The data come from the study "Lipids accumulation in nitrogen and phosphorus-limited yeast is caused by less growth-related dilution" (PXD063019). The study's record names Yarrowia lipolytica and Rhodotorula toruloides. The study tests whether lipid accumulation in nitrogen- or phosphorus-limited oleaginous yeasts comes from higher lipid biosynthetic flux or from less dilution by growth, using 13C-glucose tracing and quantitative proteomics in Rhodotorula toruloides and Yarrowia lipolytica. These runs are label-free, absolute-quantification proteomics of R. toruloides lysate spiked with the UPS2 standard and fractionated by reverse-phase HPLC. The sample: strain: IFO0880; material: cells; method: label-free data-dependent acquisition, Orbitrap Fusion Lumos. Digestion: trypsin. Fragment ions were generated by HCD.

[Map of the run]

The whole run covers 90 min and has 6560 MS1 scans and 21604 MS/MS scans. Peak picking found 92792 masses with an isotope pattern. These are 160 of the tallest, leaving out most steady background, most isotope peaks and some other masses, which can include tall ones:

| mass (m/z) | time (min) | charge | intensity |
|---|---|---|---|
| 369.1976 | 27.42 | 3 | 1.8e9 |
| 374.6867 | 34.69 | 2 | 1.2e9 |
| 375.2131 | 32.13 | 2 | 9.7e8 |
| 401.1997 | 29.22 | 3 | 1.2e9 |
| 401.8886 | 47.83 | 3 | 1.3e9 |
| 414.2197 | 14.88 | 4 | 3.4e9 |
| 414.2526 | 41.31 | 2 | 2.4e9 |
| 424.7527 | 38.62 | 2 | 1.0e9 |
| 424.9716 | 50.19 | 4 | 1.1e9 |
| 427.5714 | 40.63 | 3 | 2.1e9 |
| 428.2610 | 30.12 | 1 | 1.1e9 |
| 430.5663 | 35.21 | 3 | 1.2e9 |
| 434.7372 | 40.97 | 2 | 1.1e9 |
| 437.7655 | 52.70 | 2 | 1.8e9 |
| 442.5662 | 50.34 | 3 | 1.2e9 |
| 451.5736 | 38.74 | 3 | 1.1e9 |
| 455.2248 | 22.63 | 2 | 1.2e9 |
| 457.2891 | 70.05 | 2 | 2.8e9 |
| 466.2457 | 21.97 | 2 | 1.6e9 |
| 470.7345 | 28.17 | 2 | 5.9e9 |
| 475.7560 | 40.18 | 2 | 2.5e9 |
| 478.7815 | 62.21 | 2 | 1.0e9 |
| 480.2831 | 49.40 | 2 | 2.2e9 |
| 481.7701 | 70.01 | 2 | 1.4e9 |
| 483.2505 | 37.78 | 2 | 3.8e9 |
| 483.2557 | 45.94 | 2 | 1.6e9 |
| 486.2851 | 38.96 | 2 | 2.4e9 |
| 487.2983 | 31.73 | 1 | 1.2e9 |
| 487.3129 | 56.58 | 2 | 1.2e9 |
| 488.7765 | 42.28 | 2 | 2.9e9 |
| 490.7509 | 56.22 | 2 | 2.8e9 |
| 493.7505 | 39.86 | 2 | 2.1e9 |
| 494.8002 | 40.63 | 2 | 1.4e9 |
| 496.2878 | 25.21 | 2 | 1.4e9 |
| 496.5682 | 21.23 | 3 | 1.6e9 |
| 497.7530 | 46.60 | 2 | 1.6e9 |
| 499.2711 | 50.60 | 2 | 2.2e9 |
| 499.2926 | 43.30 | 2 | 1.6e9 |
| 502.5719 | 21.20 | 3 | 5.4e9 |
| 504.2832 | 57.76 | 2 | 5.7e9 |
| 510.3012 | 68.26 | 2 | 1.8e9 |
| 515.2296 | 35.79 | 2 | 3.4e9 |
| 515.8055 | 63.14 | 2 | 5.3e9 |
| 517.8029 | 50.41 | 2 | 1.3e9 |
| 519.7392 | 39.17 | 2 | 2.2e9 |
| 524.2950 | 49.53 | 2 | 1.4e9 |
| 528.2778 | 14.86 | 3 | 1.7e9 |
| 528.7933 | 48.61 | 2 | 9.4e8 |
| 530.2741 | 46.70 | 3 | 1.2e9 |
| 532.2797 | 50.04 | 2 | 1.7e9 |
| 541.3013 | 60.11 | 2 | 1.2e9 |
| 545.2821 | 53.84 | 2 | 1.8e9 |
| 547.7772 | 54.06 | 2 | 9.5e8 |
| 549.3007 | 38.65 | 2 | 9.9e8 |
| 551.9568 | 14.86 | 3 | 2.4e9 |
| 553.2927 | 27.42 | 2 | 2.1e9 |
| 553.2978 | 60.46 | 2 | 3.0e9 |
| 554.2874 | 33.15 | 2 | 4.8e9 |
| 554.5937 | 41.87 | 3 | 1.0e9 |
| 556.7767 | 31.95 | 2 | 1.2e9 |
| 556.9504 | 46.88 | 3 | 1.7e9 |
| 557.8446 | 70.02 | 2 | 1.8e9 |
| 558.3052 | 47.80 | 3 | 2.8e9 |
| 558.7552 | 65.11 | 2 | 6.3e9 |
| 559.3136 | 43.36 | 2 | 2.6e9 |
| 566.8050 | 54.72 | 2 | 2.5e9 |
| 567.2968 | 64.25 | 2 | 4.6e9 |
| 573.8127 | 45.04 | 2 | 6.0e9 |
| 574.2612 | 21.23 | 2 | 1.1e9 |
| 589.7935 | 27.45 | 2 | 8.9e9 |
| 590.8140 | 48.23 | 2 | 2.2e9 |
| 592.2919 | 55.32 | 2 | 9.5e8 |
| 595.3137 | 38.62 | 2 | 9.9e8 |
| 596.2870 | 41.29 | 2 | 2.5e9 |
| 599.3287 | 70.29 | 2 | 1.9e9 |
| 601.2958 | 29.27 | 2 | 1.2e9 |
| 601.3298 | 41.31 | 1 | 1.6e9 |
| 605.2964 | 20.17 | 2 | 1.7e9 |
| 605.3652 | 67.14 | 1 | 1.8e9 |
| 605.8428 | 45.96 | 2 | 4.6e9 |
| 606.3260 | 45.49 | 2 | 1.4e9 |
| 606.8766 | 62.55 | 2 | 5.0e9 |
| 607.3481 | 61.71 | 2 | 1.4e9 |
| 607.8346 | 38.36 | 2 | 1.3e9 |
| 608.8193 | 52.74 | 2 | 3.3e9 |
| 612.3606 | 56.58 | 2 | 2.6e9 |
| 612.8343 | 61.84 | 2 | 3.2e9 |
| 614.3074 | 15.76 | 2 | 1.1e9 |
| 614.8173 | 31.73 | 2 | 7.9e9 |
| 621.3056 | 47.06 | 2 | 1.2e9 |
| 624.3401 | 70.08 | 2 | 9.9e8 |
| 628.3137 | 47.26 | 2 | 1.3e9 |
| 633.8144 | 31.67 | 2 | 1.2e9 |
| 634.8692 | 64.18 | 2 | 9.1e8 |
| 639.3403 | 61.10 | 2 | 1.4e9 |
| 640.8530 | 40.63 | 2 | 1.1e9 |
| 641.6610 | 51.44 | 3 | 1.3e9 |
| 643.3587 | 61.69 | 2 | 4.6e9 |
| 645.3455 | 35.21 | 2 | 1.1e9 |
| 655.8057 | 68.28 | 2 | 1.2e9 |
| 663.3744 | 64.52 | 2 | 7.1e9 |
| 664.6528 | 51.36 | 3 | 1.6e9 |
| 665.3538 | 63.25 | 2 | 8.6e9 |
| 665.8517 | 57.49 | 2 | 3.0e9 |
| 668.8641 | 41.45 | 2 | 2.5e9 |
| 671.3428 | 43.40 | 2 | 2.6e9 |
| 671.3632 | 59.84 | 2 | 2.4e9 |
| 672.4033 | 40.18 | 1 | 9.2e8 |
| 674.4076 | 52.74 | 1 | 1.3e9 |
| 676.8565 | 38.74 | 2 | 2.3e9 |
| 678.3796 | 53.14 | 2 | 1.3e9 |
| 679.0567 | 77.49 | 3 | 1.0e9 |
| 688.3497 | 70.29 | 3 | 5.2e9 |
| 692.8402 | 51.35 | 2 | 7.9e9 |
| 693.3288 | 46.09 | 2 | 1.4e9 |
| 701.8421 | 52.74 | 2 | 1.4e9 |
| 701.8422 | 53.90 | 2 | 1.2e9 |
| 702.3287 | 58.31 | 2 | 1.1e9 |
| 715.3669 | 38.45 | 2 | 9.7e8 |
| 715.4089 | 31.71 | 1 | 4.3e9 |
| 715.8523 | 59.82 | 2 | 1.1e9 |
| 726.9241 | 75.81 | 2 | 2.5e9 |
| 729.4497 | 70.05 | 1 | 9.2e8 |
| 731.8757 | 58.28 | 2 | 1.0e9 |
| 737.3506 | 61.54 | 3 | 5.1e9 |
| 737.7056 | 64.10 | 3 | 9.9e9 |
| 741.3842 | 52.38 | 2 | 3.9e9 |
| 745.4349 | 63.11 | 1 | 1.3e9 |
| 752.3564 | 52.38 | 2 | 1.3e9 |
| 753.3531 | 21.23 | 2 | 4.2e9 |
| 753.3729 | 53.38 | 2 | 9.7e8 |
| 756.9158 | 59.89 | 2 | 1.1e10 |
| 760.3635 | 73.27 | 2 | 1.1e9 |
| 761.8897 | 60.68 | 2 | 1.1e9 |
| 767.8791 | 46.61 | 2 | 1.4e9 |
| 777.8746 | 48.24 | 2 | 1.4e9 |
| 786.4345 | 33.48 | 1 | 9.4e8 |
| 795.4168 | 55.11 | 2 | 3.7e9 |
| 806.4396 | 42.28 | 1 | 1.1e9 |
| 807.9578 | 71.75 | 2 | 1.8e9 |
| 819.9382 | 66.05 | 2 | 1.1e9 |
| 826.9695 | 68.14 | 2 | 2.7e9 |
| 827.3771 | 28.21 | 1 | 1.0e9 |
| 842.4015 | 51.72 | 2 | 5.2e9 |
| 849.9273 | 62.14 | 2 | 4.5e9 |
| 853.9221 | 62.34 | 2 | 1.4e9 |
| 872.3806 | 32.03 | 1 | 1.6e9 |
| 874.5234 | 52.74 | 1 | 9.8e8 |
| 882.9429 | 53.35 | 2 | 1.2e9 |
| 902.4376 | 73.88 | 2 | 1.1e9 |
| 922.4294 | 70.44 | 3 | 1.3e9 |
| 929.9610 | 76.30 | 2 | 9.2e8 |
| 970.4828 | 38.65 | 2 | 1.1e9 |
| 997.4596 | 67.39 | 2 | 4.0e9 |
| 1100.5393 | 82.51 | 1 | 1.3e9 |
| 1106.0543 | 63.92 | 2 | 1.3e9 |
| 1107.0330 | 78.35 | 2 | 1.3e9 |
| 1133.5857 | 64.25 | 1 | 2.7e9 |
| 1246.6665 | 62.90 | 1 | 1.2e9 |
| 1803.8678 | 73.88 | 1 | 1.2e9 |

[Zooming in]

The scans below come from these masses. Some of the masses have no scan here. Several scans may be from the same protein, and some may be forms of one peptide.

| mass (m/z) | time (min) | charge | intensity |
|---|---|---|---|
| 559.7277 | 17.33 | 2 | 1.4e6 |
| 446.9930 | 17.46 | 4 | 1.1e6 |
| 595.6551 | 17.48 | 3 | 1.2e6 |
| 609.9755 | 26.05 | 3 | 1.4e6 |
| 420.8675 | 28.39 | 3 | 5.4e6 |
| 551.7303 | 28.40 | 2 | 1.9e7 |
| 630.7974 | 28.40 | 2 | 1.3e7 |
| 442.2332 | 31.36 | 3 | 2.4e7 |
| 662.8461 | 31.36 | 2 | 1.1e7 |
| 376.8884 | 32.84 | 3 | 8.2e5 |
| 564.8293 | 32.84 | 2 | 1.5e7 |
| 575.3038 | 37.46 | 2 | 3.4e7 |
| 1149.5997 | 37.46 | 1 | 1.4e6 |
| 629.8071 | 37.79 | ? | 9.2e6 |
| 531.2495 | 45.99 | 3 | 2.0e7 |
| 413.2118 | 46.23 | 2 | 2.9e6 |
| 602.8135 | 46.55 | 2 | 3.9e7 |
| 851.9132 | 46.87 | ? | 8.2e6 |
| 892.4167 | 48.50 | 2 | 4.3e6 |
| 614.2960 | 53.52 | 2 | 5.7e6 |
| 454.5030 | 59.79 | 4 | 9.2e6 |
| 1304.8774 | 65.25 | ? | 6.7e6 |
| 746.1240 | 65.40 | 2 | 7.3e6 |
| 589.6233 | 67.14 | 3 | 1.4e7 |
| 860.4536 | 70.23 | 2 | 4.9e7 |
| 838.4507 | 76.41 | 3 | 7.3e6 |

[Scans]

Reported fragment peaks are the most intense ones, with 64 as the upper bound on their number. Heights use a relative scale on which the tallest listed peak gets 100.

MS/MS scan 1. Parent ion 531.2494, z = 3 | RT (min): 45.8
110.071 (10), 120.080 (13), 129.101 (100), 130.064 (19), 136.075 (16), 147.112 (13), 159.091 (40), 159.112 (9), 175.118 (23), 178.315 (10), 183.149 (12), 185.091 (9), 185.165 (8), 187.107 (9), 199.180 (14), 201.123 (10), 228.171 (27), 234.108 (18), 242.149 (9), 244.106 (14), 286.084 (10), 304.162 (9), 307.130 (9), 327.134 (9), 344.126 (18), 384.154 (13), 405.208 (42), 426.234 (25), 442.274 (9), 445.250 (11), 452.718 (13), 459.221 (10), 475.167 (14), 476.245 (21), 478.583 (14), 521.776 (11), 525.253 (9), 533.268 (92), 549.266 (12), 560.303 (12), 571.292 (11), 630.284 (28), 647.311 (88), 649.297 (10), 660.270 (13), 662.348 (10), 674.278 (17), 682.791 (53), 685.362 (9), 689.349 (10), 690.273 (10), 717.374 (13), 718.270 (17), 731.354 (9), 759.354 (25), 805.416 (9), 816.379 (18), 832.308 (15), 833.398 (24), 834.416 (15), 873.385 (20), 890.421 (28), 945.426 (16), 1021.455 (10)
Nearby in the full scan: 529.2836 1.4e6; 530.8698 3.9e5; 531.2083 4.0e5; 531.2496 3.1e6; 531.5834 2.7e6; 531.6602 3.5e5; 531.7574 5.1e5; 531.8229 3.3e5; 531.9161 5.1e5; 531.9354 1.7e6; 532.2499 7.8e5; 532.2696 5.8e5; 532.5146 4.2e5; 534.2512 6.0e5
Explained peaks:
175.118: y1 +R
304.162: y2 +E
405.208: y3 +T
476.245: y4 +A
533.268: y5 +G
647.311: y6 +N
833.398: y7 +W
890.421: y8 +G
228.171: b2 +KV
459.221: y4-NH3
630.284: y6-NH3
873.385: y8-NH3
159.091: imm. W
Likeliest peptide: KVPC[Nethylmaleimide]M[Oxidation]GWNGATER with an M+2 precursor, favoured; or KVP[Oxidation]C[Nethylmaleimide]MGWNGATER with an M+2 precursor, outside chance
Source protein: Imidazole glycerol phosphate synthase hisHF (FGENESH: predicted gene_1.639, A0A0K3C7J2)

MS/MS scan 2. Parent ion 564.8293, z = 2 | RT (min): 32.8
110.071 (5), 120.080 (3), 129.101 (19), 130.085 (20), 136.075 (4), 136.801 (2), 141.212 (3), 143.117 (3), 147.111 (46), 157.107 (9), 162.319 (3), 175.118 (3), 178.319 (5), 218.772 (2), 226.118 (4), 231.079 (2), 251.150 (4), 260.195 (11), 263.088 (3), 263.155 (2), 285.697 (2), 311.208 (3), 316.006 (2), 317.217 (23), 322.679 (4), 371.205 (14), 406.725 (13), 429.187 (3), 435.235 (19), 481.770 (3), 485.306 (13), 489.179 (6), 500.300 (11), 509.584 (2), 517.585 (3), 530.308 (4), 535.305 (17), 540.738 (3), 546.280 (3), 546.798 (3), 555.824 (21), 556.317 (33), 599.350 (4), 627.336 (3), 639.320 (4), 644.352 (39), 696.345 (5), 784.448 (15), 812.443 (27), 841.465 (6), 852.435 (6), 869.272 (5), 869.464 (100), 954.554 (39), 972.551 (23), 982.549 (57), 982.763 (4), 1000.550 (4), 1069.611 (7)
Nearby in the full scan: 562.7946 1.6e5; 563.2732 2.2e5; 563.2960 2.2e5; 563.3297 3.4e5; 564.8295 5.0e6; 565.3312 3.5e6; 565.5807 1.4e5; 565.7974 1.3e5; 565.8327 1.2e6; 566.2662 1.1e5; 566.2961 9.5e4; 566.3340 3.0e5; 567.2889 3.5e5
Explained peaks:
147.111: y1 +K
260.195: y2 +I
317.217: y3 +G
485.306: y5 +PA
599.350: y6 +N
972.551: y9 +PLY
530.308: b4
644.352: b5 +N
322.679: b5^2
371.205: b6^2 +P
812.443: b7 +A
406.725: b7^2
869.464: b8 +G
435.235: b8^2
982.549: b9 +I
129.101: y1-H2O
130.085: y1-NH3
852.435: b8-NH3
784.448: a7
841.465: a8
954.554: a9
555.824: prec-H2O^2
556.317: prec-NH3^2
226.118: internal PAG
136.075: imm. Y
Likeliest peptide: RPLYNPAGIK, secure
Source protein: RHTO0S04e04346g1_1 (RHTO0S_04e04346g, A0A061AQD0)

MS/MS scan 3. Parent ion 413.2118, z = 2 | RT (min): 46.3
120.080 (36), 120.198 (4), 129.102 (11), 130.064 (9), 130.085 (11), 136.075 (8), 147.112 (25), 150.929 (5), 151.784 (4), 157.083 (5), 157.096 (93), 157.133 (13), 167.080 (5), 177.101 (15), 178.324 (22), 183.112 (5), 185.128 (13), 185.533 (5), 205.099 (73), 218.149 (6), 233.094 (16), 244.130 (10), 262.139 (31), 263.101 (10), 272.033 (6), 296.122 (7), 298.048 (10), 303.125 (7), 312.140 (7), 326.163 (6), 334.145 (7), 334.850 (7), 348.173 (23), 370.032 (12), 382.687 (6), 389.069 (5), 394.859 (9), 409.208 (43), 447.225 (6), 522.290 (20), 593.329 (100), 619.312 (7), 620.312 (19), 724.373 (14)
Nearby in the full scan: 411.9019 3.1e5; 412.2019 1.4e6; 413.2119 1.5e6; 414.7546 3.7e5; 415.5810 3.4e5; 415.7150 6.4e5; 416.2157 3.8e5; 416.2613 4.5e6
Explained peaks: nothing assigned
Likeliest peptide: unassigned

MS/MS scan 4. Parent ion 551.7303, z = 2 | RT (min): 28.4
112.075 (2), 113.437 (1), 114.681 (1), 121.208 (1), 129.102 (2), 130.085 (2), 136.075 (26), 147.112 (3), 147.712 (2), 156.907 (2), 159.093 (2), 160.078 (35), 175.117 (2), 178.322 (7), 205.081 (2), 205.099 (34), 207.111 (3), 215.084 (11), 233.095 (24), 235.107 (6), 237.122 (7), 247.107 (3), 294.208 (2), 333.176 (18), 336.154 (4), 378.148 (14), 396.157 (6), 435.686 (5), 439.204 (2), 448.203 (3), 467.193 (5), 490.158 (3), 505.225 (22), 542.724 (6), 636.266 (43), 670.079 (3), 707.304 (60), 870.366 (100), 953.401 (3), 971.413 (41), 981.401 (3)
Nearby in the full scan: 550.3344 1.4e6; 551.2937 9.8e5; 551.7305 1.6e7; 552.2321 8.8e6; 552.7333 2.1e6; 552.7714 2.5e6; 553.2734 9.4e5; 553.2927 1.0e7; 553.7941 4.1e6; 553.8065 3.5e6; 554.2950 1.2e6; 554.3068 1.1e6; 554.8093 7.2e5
Explained peaks:
147.112: y1 +K
333.176: y3 +GE
448.203: y4 +D
505.225: y5 +G
636.266: y6 +M
707.304: y7 +A
870.366: y8 +Y
435.686: y8^2
971.413: y9 +T
233.095: b2 +MT
396.157: b3 +Y
467.193: b4 +A
129.102: y1-H2O
130.085: y1-NH3
953.401: y9-H2O
215.084: b2-H2O
378.148: b3-H2O
205.099: a2
439.204: a4
542.724: prec-H2O^2
207.111: internal YA-CO
235.107: internal YA
336.154: internal TYA
136.075: imm. Y
Likeliest peptide: MTYAMGDGEK, secure
Source protein: Acyl-coenzyme A oxidase (FGENESH: predicted gene_11.7, A0A0K3CME7)

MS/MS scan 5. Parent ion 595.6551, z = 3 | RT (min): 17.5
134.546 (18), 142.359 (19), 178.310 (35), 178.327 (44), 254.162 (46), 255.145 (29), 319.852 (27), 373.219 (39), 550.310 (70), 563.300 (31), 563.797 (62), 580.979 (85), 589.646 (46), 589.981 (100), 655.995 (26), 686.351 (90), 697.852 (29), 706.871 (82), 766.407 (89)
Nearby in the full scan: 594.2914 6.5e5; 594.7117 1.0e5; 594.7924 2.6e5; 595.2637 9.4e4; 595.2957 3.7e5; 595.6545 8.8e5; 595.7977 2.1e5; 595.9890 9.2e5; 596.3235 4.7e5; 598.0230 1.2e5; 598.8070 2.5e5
Explained peaks:
373.219: y3 +TPR
686.351: y6 +PSE
766.407: y15^2
254.162: b2 +PR
550.310: b11^2
706.871: b14^2 +PSE
255.145: y2-NH3
589.646: prec-H2O^3
589.981: prec-NH3^3
Likeliest peptide: PRPRPAAPAGQPSETPR, uncertain
Source protein: Membrane protein (FGENESH: predicted gene_9.409, A0A0K3CKI4), if the peptide is right

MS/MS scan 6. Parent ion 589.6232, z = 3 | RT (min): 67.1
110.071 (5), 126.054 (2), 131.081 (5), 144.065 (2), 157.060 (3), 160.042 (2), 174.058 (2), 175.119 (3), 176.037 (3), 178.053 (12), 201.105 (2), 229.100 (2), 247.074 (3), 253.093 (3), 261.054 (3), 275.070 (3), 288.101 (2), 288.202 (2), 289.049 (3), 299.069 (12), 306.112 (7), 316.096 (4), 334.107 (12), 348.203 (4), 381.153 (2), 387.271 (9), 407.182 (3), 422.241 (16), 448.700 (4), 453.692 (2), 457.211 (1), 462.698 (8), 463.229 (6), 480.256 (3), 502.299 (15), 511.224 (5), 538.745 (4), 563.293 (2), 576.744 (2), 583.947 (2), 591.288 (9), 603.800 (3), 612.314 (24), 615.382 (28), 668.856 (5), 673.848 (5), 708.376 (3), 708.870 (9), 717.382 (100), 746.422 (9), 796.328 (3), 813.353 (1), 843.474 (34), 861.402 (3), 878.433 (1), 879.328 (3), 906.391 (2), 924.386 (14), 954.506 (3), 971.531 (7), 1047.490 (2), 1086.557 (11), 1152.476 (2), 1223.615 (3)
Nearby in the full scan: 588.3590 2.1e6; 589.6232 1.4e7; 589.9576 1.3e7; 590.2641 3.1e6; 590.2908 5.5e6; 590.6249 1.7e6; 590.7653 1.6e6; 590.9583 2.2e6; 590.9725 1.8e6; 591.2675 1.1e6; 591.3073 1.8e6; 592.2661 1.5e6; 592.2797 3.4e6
Explained peaks:
175.119: y1 +R
288.202: y2 +I
387.271: y3 +V
502.299: y4 +D
615.382: y5 +L
746.422: y6 +M
843.474: y7 +P
422.241: y7^2
971.531: y8 +Q
1086.557: y9 +D
1223.615: y10 +H
612.314: y10^2
668.856: y11^2 +L
316.096: b2 +SC[Nethylmaleimide]
954.506: y8-NH3
603.800: y10-NH3^2
288.101: a2
381.153: internal HDQ
457.211: internal PMLD
110.071: imm. H
Likeliest peptide: SC[Nethylmaleimide]P[Oxidation]LHDQPMLDVIR with an M+2 precursor, probable
Source protein: Imidazole glycerol phosphate synthase hisHF (FGENESH: predicted gene_1.639, A0A0K3C7J2)

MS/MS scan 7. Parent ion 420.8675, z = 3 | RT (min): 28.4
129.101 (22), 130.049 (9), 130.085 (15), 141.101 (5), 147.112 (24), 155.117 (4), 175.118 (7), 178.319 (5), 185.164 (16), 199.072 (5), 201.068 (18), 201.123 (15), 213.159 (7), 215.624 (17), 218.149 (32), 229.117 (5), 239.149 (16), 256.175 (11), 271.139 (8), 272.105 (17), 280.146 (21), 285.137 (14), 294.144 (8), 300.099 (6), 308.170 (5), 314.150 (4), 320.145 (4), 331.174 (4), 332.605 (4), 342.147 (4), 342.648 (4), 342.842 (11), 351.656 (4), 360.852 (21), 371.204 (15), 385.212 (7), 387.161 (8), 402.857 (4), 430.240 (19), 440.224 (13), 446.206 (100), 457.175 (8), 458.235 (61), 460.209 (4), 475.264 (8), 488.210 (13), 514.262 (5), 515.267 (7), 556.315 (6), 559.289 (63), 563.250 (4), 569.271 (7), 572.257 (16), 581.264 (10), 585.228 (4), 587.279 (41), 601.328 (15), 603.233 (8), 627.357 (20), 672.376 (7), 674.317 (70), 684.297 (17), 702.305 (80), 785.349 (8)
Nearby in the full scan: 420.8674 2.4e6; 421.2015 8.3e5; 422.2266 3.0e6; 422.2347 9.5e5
Explained peaks:
147.112: y1 +K
218.149: y2 +A
446.206: y3 +C[Nethylmaleimide]
559.289: y4 +L
280.146: y4^2
674.317: y5 +D
581.264: y9^2
256.175: b2 +VR
371.204: b3 +D
458.235: b4 +S
587.279: b5 +E
294.144: b5^2
702.305: b6 +D
351.656: b6^2
129.101: y1-H2O
130.085: y1-NH3
201.123: y2-NH3
785.349: y6-H2O
572.257: y9-H2O^2
239.149: b2-NH3
440.224: b4-H2O
569.271: b5-H2O
285.137: b5-H2O^2
684.297: b6-H2O
342.648: b6-H2O^2
430.240: a4
229.117: internal DL
272.105: internal C[Nethylmaleimide]A-CO
300.099: internal C[Nethylmaleimide]A
342.147: internal LC[Nethylmaleimide]
457.175: internal DLC[Nethylmaleimide]
488.210: internal RDSE
Likeliest peptide: VRDSEDLC[Nethylmaleimide]AK, secure
Source protein: Transcription factor hoxa13 (AAT19DRAFT_8668, A0A2T0AHZ7)

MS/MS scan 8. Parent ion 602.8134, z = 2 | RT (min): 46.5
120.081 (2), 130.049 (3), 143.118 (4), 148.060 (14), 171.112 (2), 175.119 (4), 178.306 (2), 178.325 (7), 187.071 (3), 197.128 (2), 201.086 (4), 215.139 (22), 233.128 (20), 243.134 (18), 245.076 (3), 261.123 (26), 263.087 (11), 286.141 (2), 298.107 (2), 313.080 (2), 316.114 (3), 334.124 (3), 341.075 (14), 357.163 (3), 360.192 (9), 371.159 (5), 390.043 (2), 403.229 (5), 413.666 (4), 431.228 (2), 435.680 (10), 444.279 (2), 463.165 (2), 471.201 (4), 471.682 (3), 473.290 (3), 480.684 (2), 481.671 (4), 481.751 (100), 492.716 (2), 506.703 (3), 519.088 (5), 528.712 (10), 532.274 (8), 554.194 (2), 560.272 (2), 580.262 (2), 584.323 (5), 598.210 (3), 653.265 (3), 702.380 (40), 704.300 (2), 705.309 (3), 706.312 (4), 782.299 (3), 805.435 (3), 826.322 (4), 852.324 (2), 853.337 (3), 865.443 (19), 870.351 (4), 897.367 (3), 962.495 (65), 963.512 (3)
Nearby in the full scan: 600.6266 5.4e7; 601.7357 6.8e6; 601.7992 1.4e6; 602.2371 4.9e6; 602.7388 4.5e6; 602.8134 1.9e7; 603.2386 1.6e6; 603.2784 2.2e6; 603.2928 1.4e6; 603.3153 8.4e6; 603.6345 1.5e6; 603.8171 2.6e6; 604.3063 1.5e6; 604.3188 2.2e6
Explained peaks:
175.119: y1 +R
403.229: y3 +VE
532.274: y4 +E
702.380: y6 +VA
865.443: y7 +Y
962.495: y8 +P
481.751: y8^2
243.134: b2 +LE
215.139: a2
143.118: internal VA-CO
171.112: internal VA
201.086: internal AE
233.128: internal PY-CO
261.123: internal PY
360.192: internal PYV
431.228: internal PYVA
560.272: internal PYVAE
Likeliest peptide: LEPYVAEVER, probable
Source protein: Transcription factor hoxa13 (AAT19DRAFT_8668, A0A2T0AHZ7)

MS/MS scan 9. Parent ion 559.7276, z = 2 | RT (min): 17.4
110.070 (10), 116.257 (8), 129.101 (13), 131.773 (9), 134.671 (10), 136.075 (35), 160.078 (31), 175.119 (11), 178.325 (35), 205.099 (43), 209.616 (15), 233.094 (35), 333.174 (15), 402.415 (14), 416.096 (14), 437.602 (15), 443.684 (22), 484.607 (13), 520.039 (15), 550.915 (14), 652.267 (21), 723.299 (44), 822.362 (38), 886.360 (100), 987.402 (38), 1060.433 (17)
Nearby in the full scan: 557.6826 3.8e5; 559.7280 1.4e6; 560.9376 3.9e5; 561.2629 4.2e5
Compared with scan 4, this peptide measures about 15.99 Da heavier. The peaks in common include that scan's b2 and y3. Shifted by that mass, divided by the ion's charge: that scan's y6 to 652.267, y7 to 723.299, y8 to 886.360, y8^2 to 443.684, y9 to 987.402.
Explained peaks:
333.174: y3 +GEK
652.267: y6 +M[Oxidation]GD
723.299: y7 +A
886.360: y8 +Y
443.684: y8^2
987.402: y9 +T
233.094: b2 +MT
129.101: y1-H2O
822.362: y8-CH4SO
205.099: a2
136.075: imm. Y
Likeliest peptide: MTYAM[Oxidation]GDGEK, secure
Source protein: Acyl-coenzyme A oxidase (FGENESH: predicted gene_11.7, A0A0K3CME7)

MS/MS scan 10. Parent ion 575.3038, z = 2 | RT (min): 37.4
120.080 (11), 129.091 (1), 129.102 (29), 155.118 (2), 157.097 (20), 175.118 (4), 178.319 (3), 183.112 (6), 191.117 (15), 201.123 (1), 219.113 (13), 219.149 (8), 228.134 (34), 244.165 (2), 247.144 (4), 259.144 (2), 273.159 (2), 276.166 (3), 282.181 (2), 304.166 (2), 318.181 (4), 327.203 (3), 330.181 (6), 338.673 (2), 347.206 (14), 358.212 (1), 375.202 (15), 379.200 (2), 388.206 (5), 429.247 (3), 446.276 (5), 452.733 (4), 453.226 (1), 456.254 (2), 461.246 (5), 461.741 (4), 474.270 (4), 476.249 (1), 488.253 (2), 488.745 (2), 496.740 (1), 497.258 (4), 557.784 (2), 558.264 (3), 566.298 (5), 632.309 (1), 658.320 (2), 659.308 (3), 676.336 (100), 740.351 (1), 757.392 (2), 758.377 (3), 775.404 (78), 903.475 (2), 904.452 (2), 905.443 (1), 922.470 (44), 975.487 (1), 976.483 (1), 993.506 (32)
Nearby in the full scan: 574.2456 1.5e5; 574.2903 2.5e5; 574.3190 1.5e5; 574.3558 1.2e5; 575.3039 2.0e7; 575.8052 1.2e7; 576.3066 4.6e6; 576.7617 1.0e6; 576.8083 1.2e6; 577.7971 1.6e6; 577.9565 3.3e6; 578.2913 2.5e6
Explained peaks:
175.118: y1 +R
276.166: y2 +T
347.206: y3 +A
461.246: y4 +N
676.336: y6 +TN
338.673: y6^2
775.404: y7 +V
388.206: y7^2
922.470: y8 +F
461.741: y8^2
993.506: y9 +A
497.258: y9^2
157.097: b2 +GV
228.134: b3 +A
375.202: b4 +F
474.270: b5 +V
975.487: b10
558.264: y5-NH3
658.320: y6-H2O
659.308: y6-NH3
757.392: y7-H2O
758.377: y7-NH3
379.200: y7-H2O^2
905.443: y8-NH3
452.733: y8-H2O^2
453.226: y8-NH3^2
976.483: y9-NH3
488.253: y9-H2O^2
488.745: y9-NH3^2
129.102: a2
446.276: a5
566.298: prec-H2O^2
183.112: internal VT-H2O
191.117: internal AF-CO
201.123: internal VT
219.113: internal AF
219.149: internal FV-CO
247.144: internal FV
318.181: internal VAF
120.080: imm. F
Likeliest peptide: GVAFVTNNATR, secure
Source protein: RHTO0S13e03070g1_1 (RHTO0S_13e03070g, A0A061BAE0)

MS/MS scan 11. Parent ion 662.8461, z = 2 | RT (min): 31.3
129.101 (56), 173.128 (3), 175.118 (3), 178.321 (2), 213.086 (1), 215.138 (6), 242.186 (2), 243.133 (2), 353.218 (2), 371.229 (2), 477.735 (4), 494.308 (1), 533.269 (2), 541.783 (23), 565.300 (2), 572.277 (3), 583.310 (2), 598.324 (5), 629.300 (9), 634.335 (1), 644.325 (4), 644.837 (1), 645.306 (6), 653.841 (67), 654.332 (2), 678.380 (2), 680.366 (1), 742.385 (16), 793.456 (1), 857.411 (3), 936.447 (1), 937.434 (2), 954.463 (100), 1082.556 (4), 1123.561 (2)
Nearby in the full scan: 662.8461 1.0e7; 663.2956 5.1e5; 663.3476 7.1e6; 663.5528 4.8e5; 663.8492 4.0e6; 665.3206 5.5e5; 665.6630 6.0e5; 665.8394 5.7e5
Explained peaks:
175.118: y1 +R
572.277: y5
629.300: y6 +G
742.385: y7 +L
857.411: y8 +D
954.463: y9 +P
477.735: y9^2
1082.556: y10 +K
541.783: y10^2
598.324: y11^2 +L
243.133: b2 +EL
371.229: b3 +K
583.310: b5 +PD
936.447: y9-H2O
937.434: y9-NH3
533.269: y10-NH3^2
353.218: b3-H2O
565.300: b5-H2O
678.380: b6-H2O
215.138: a2
653.841: prec-H2O^2
654.332: prec-NH3^2
213.086: internal PD
242.186: internal LK
Likeliest peptide: ELKPDLGPNGER, secure
Source protein: Imidazole glycerol phosphate synthase hisHF (FGENESH: predicted gene_1.639, A0A0K3C7J2)

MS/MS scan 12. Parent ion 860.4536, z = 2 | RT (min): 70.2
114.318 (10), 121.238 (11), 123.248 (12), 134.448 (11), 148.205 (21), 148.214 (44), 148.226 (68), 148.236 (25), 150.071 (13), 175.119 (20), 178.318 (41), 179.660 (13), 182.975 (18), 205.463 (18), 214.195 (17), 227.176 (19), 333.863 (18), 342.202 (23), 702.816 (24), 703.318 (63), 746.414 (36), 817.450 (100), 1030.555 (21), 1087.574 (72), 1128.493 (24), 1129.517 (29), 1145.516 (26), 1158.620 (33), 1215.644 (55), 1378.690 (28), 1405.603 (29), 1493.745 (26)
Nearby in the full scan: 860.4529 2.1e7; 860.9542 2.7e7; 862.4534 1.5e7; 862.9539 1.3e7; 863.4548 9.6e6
Explained peaks:
175.119: y1 +R
746.414: y7
817.450: y8 +A
1030.555: y10 +NV
1087.574: y11 +G
1158.620: y12 +A
1215.644: y13 +G
1378.690: y14 +Y
1493.745: y15 +D
227.176: b2 +LL
342.202: b3 +D
Likeliest peptide: LLDYGAGNVASLANSVR, secure
Source protein: Imidazole glycerol phosphate synthase hisHF (FGENESH: predicted gene_1.639, A0A0K3C7J2)

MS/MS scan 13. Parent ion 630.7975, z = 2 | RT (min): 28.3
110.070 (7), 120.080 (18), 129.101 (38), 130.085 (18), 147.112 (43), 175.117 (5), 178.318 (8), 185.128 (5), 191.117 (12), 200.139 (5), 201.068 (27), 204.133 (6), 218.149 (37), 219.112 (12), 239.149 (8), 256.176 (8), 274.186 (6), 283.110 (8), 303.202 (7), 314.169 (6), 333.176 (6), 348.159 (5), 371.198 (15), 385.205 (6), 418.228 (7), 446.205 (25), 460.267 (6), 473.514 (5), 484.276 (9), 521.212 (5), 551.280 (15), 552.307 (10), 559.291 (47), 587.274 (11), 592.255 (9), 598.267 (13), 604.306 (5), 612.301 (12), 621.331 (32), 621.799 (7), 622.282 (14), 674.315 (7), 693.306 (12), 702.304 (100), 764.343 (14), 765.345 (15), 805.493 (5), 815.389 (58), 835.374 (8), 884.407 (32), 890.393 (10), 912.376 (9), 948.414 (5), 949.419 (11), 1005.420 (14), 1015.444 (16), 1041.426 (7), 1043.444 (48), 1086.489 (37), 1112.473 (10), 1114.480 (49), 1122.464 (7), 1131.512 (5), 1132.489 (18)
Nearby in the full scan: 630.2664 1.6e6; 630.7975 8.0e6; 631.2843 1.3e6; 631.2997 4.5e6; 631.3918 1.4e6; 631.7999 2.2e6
The same neutral mass as scan 7, in a different charge state and at about the same time. The peaks in common include scan 7's b3, b5, b6, y1, y2, y3, y4 and y5.
Explained peaks:
147.112: y1 +K
218.149: y2 +A
446.205: y3 +C[Nethylmaleimide]
559.291: y4 +L
674.315: y5 +D
890.393: y7 +SE
1005.420: y8 +D
256.176: b2 +VR
371.198: b3 +D
587.274: b5 +SE
702.304: b6 +D
815.389: b7 +L
1043.444: b8 +C[Nethylmaleimide]
1114.480: b9 +A
129.101: y1-H2O
130.085: y1-NH3
200.139: y2-H2O
239.149: b2-NH3
1015.444: a8
1086.489: a9
621.799: prec-H2O^2
622.282: prec-NH3^2
Likeliest peptide: VRDSEDLC[Nethylmaleimide]AK, secure
Source protein: Transcription factor hoxa13 (AAT19DRAFT_8668, A0A2T0AHZ7)

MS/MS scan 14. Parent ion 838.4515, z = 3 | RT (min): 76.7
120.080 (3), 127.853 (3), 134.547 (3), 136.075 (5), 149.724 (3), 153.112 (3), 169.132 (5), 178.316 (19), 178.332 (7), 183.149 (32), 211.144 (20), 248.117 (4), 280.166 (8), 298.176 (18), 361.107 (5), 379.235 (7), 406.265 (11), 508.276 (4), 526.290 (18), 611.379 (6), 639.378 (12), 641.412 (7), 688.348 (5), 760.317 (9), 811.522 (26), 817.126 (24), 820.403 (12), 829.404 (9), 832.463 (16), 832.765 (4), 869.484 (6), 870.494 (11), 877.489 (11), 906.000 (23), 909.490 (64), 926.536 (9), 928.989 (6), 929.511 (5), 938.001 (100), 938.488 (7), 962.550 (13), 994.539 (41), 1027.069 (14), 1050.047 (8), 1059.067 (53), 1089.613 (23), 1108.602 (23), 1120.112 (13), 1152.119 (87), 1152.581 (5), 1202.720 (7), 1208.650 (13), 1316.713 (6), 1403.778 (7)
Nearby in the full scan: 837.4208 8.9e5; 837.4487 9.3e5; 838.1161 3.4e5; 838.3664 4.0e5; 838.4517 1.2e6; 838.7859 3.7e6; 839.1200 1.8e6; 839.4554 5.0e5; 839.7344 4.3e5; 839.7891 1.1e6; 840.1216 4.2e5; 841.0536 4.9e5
Explained peaks:
641.412: y5
811.522: y7 +GI
406.265: y7^2
926.536: y8 +D
1089.613: y9 +Y
1403.778: y12 +SNI
909.490: y16^2
938.001: y17^2 +G
994.539: y18^2 +L
1059.067: y19^2 +E
1108.602: y20^2 +V
1152.119: y21^2 +S
1208.650: y22^2 +L
211.144: b2 +PL
298.176: b3 +S
526.290: b5 +VE
639.378: b6 +L
877.489: y16-CH4SO^2
906.000: y17-CH4SO^2
928.989: y17-H2O^2
962.550: y18-CH4SO^2
1027.069: y19-CH4SO^2
1050.047: y19-H2O^2
1120.112: y21-CH4SO^2
280.166: b3-H2O
379.235: b4-H2O
508.276: b5-H2O
183.149: a2
611.379: a6
817.126: prec-CH4SO^3
832.463: prec-H2O^3
136.075: imm. Y
Likeliest peptide: PLSVELGPGLM[Oxidation]SNIYDGIQRPLK, probable; or PLSVELGP[Oxidation]GLMSNIYDGIQRPLK, outside chance
Source protein: V-type proton ATPase catalytic subunit A (FGENESH: predicted gene_7.230, A0A0K3CE16)

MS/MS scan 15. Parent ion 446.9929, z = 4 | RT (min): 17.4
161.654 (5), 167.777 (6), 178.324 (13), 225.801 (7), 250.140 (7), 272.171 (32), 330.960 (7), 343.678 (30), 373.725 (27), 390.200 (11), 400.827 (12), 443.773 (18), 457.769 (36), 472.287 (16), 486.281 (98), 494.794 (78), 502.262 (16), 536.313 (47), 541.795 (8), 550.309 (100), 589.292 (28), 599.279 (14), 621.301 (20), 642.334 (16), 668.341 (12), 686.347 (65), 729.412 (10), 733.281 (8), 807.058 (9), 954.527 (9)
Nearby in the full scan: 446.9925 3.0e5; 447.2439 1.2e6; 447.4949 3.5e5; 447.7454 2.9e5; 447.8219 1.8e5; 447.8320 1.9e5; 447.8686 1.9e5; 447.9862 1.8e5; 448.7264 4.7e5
Explained peaks:
272.171: y2 +PR
502.262: y4 +ET
589.292: y5 +S
686.347: y6 +P
343.678: y6^2
373.725: b7^2
457.769: b9^2 +PA
486.281: b10^2 +G
550.309: b11^2 +Q
668.341: y6-H2O
729.412: b7-NH3
954.527: b10-NH3
541.795: b11-NH3^2
Likeliest peptide: PRPRPAAPAGQPSETPR, probable
Source protein: Membrane protein (FGENESH: predicted gene_9.409, A0A0K3CKI4)

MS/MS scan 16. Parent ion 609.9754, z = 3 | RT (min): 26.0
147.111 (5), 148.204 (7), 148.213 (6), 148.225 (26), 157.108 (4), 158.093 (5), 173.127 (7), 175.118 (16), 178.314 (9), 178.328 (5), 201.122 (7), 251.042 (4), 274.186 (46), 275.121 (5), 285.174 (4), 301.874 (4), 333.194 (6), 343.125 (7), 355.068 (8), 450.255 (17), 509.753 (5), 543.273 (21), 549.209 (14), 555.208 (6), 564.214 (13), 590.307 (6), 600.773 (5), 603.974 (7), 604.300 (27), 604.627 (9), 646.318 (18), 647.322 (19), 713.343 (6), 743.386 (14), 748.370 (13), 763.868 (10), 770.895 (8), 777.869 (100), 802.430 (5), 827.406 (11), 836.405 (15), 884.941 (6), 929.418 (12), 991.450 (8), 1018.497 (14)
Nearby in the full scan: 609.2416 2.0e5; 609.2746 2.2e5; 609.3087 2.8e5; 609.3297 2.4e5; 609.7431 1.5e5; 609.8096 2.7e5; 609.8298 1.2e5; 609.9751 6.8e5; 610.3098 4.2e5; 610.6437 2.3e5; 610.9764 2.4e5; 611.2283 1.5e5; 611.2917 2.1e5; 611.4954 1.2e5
Explained peaks:
175.118: y1 +R
274.186: y2 +V
450.255: y8^2
770.895: y15^2
836.405: y16^2 +M
543.273: b5
929.418: b9
713.343: b14^2
777.869: b15^2 +E
827.406: b16^2 +V
157.108: y1-H2O
158.093: y1-NH3
603.974: prec-H2O^3
604.300: prec-NH3^3
Likeliest peptide: RMASPAEADRPTAAEVR, probable
Source protein: RHTO0S06e02036g1_1 (RHTO0S_06e02036g, A0A061AV53)

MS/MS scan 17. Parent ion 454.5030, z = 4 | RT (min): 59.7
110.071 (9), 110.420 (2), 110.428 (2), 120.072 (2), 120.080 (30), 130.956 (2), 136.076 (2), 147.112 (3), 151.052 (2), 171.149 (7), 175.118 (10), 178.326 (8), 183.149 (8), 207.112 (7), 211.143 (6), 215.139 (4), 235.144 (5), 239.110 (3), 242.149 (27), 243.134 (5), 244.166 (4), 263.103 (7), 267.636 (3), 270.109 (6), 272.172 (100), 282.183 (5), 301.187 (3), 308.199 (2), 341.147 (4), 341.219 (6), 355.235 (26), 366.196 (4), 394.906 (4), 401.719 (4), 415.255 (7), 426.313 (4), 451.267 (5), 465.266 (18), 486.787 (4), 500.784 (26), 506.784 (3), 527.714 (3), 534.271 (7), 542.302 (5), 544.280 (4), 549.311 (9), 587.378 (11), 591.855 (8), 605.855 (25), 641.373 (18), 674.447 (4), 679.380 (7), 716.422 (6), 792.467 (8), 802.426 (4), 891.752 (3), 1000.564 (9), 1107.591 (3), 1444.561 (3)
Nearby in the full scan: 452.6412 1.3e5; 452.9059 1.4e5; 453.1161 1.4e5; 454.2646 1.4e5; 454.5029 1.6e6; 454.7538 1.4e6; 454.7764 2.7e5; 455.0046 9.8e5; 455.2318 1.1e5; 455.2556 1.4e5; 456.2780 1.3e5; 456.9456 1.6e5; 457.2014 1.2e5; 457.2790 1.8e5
Explained peaks:
175.118: y1 +R
272.172: y2 +P
534.271: y4 +FD
267.636: y4^2
679.380: b6
792.467: b7 +L
465.266: b8^2 +H
1000.564: b9 +A
500.784: b9^2
549.311: b10^2 +P
605.855: b11^2 +L
641.373: b12^2 +A
282.183: b3-H2O
171.149: a2
183.149: internal PL-CO
211.143: internal PL
215.139: internal EI-CO
243.134: internal EI
263.103: internal FD
544.280: internal PLAFD
110.071: imm. H
120.080: imm. F
Likeliest peptide: VVTHEILHAPLAFDPR, secure
Source protein: RHTO0S04e04346g1_1 (RHTO0S_04e04346g, A0A061AQD0)

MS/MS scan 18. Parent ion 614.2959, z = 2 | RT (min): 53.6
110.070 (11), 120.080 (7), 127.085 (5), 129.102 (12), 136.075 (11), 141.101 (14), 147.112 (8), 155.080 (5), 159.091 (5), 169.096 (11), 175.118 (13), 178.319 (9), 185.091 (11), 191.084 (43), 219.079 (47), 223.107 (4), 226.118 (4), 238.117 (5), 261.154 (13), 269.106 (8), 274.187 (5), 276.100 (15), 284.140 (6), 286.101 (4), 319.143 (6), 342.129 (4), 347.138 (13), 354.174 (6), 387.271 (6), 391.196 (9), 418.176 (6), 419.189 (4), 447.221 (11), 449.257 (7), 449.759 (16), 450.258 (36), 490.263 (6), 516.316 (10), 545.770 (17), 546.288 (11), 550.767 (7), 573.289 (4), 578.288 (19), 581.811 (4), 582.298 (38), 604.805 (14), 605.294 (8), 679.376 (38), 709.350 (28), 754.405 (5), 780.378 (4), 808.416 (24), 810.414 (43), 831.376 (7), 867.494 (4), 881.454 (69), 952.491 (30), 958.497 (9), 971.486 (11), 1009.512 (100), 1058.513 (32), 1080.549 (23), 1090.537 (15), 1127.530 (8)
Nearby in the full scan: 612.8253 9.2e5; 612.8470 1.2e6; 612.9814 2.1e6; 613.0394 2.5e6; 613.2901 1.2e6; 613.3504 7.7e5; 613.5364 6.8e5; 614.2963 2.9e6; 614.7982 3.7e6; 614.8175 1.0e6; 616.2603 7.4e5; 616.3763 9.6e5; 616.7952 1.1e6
Explained peaks:
175.118: y1 +R
274.187: y2 +V
387.271: y3 +L
516.316: y4 +E
679.376: y5 +Y
810.414: y6 +M
881.454: y7 +A
952.491: y8 +A
1009.512: y9 +G
1080.549: y10 +A
219.079: b2 +M[Oxidation]A
276.100: b3 +G
347.138: b4 +A
418.176: b5 +A
155.080: b2-CH4SO
354.174: b5-CH4SO
191.084: a2
319.143: a4
582.298: prec-CH4SO^2
605.294: prec-H2O^2
136.075: imm. Y
Likeliest peptide: M[Oxidation]AGAAMYELVR, secure
Source protein: V-type proton ATPase catalytic subunit A (FGENESH: predicted gene_7.230, A0A0K3CE16)

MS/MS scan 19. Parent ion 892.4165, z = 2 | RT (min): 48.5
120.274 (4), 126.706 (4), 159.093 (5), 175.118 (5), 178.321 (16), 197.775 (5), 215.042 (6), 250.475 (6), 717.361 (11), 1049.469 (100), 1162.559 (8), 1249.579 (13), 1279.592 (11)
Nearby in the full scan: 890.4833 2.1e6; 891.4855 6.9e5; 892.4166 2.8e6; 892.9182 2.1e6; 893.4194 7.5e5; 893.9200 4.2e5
Explained peaks:
175.118: y1 +R
1049.469: y10
1162.559: y11 +I
1249.579: y12 +S
1279.592: b13
717.361: b7-H2O
Likeliest peptide: YGSNLSIPASSSDMQAR, probable
Source protein: glutathione transferase (FGENESH: predicted gene_1.483, A0A0K3C7I6)

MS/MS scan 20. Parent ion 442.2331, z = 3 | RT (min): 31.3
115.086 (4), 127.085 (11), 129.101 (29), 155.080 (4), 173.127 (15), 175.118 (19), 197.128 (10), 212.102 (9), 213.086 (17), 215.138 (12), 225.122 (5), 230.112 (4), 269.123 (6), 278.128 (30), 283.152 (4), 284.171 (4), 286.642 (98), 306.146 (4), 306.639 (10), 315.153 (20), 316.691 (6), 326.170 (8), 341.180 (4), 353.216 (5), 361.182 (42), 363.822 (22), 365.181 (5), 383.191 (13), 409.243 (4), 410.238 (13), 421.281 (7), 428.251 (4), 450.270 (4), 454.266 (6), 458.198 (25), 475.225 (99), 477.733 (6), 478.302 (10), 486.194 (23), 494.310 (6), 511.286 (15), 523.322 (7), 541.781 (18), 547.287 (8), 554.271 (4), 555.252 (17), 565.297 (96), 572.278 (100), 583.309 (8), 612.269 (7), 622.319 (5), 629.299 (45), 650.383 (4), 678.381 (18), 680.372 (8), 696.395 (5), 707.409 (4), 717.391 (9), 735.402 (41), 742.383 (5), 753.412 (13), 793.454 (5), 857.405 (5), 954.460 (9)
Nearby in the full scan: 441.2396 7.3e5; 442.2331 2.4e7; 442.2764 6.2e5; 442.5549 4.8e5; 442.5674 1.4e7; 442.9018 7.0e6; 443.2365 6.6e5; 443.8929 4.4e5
Same neutral mass as scan 11, in a different charge state and at about the same time. Shared peaks include that scan's y1, y5, y6, y7, y8, y9, y9^2 and y10^2.
Explained peaks:
175.118: y1 +R
361.182: y3 +GE
475.225: y4 +N
572.278: y5 +P
286.642: y5^2
629.299: y6 +G
315.153: y6^2
742.383: y7 +L
857.405: y8 +D
954.460: y9 +P
477.733: y9^2
541.781: y10^2 +K
583.309: b5
696.395: b6 +L
753.412: b7 +G
458.198: y4-NH3
554.271: y5-H2O
555.252: y5-NH3
278.128: y5-NH3^2
612.269: y6-NH3
306.146: y6-H2O^2
306.639: y6-NH3^2
225.122: b2-H2O
353.216: b3-H2O
450.270: b4-H2O
565.297: b5-H2O
283.152: b5-H2O^2
678.381: b6-H2O
735.402: b7-H2O
215.138: a2
127.085: internal GP-CO
155.080: internal GP
212.102: internal PN
213.086: internal PD
269.123: internal GPN
326.170: internal PDL
341.180: internal KPD
383.191: internal PDLG
454.266: internal LKPD
Likeliest peptide: ELKPDLGPNGER, secure
Source protein: Imidazole glycerol phosphate synthase hisHF (FGENESH: predicted gene_1.639, A0A0K3C7J2)

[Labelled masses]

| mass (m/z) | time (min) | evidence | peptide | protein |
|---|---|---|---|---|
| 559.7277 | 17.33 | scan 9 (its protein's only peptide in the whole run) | MTYAM[Oxidation]GDGEK | Acyl-coenzyme A oxidase (A0A0K3CME7) (rests on one peptide) |
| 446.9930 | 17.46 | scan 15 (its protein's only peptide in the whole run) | PRPRPAAPAGQPSETPR | Membrane protein (A0A0K3CKI4) (rests on one peptide) |
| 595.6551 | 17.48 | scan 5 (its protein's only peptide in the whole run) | PRPRPAAPAGQPSETPR (uncertain) | Membrane protein (A0A0K3CKI4), if the peptide is right (rests on one peptide) |
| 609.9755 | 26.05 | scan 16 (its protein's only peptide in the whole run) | RMASPAEADRPTAAEVR | RHTO0S06e02036g1_1 (A0A061AV53) (rests on one peptide) |
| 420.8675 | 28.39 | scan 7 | VRDSEDLC[Nethylmaleimide]AK | Transcription factor hoxa13 (A0A2T0AHZ7) |
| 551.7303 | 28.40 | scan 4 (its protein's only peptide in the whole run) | MTYAMGDGEK | Acyl-coenzyme A oxidase (A0A0K3CME7) (rests on one peptide) |
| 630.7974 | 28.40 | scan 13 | VRDSEDLC[Nethylmaleimide]AK | Transcription factor hoxa13 (A0A2T0AHZ7) |
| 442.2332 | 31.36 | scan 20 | ELKPDLGPNGER | Imidazole glycerol phosphate synthase hisHF (A0A0K3C7J2) |
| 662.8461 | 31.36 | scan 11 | ELKPDLGPNGER | Imidazole glycerol phosphate synthase hisHF (A0A0K3C7J2) |
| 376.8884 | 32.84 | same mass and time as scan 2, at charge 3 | RPLYNPAGIK | RHTO0S04e04346g1_1 (A0A061AQD0) |
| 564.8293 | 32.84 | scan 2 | RPLYNPAGIK | RHTO0S04e04346g1_1 (A0A061AQD0) |
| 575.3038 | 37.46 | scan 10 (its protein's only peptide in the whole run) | GVAFVTNNATR | RHTO0S13e03070g1_1 (A0A061BAE0) (rests on one peptide) |
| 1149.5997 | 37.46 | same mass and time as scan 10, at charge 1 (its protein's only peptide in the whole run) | GVAFVTNNATR | RHTO0S13e03070g1_1 (A0A061BAE0) (rests on one peptide) |
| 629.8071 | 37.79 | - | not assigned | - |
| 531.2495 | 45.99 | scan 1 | KVPC[Nethylmaleimide]M[Oxidation]GWNGATER with an M+2 precursor (site uncertain) | Imidazole glycerol phosphate synthase hisHF (A0A0K3C7J2) |
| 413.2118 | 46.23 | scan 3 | not assigned | - |
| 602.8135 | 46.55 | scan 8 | LEPYVAEVER | Transcription factor hoxa13 (A0A2T0AHZ7) |
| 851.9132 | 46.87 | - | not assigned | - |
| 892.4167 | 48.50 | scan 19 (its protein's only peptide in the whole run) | YGSNLSIPASSSDMQAR | glutathione transferase (A0A0K3C7I6) (rests on one peptide) |
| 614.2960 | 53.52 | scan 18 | M[Oxidation]AGAAMYELVR | V-type proton ATPase catalytic subunit A (A0A0K3CE16) |
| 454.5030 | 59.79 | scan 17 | VVTHEILHAPLAFDPR | RHTO0S04e04346g1_1 (A0A061AQD0) |
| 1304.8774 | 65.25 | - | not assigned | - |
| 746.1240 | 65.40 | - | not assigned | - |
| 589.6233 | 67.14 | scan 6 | SC[Nethylmaleimide]P[Oxidation]LHDQPMLDVIR with an M+2 precursor | Imidazole glycerol phosphate synthase hisHF (A0A0K3C7J2) |
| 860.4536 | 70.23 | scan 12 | LLDYGAGNVASLANSVR | Imidazole glycerol phosphate synthase hisHF (A0A0K3C7J2) |
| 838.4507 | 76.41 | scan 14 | PLSVELGPGLM[Oxidation]SNIYDGIQRPLK (site uncertain) | V-type proton ATPase catalytic subunit A (A0A0K3CE16) |

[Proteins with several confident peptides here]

- Scans 1, 6, 11, 12 and 20: 4 peptides of Imidazole glycerol phosphate synthase hisHF (FGENESH: predicted gene_1.639, A0A0K3C7J2). These scans cover residues 4-20, 114-126, 357-370 and 491-502 of its 620 residues.
- Scans 2 and 17: 2 peptides of RHTO0S04e04346g1_1 (RHTO0S_04e04346g, A0A061AQD0). These scans cover residues 660-685 of its 736 residues.
- Scans 7, 8 and 13: 2 peptides of Transcription factor hoxa13 (AAT19DRAFT_8668, A0A2T0AHZ7). These scans cover residues 162-171 and 522-531 of its 1104 residues.
- Scans 14 and 18: 2 peptides of V-type proton ATPase catalytic subunit A (FGENESH: predicted gene_7.230, A0A0K3CE16). These scans cover residues 39-49 and 90-112 of its 631 residues.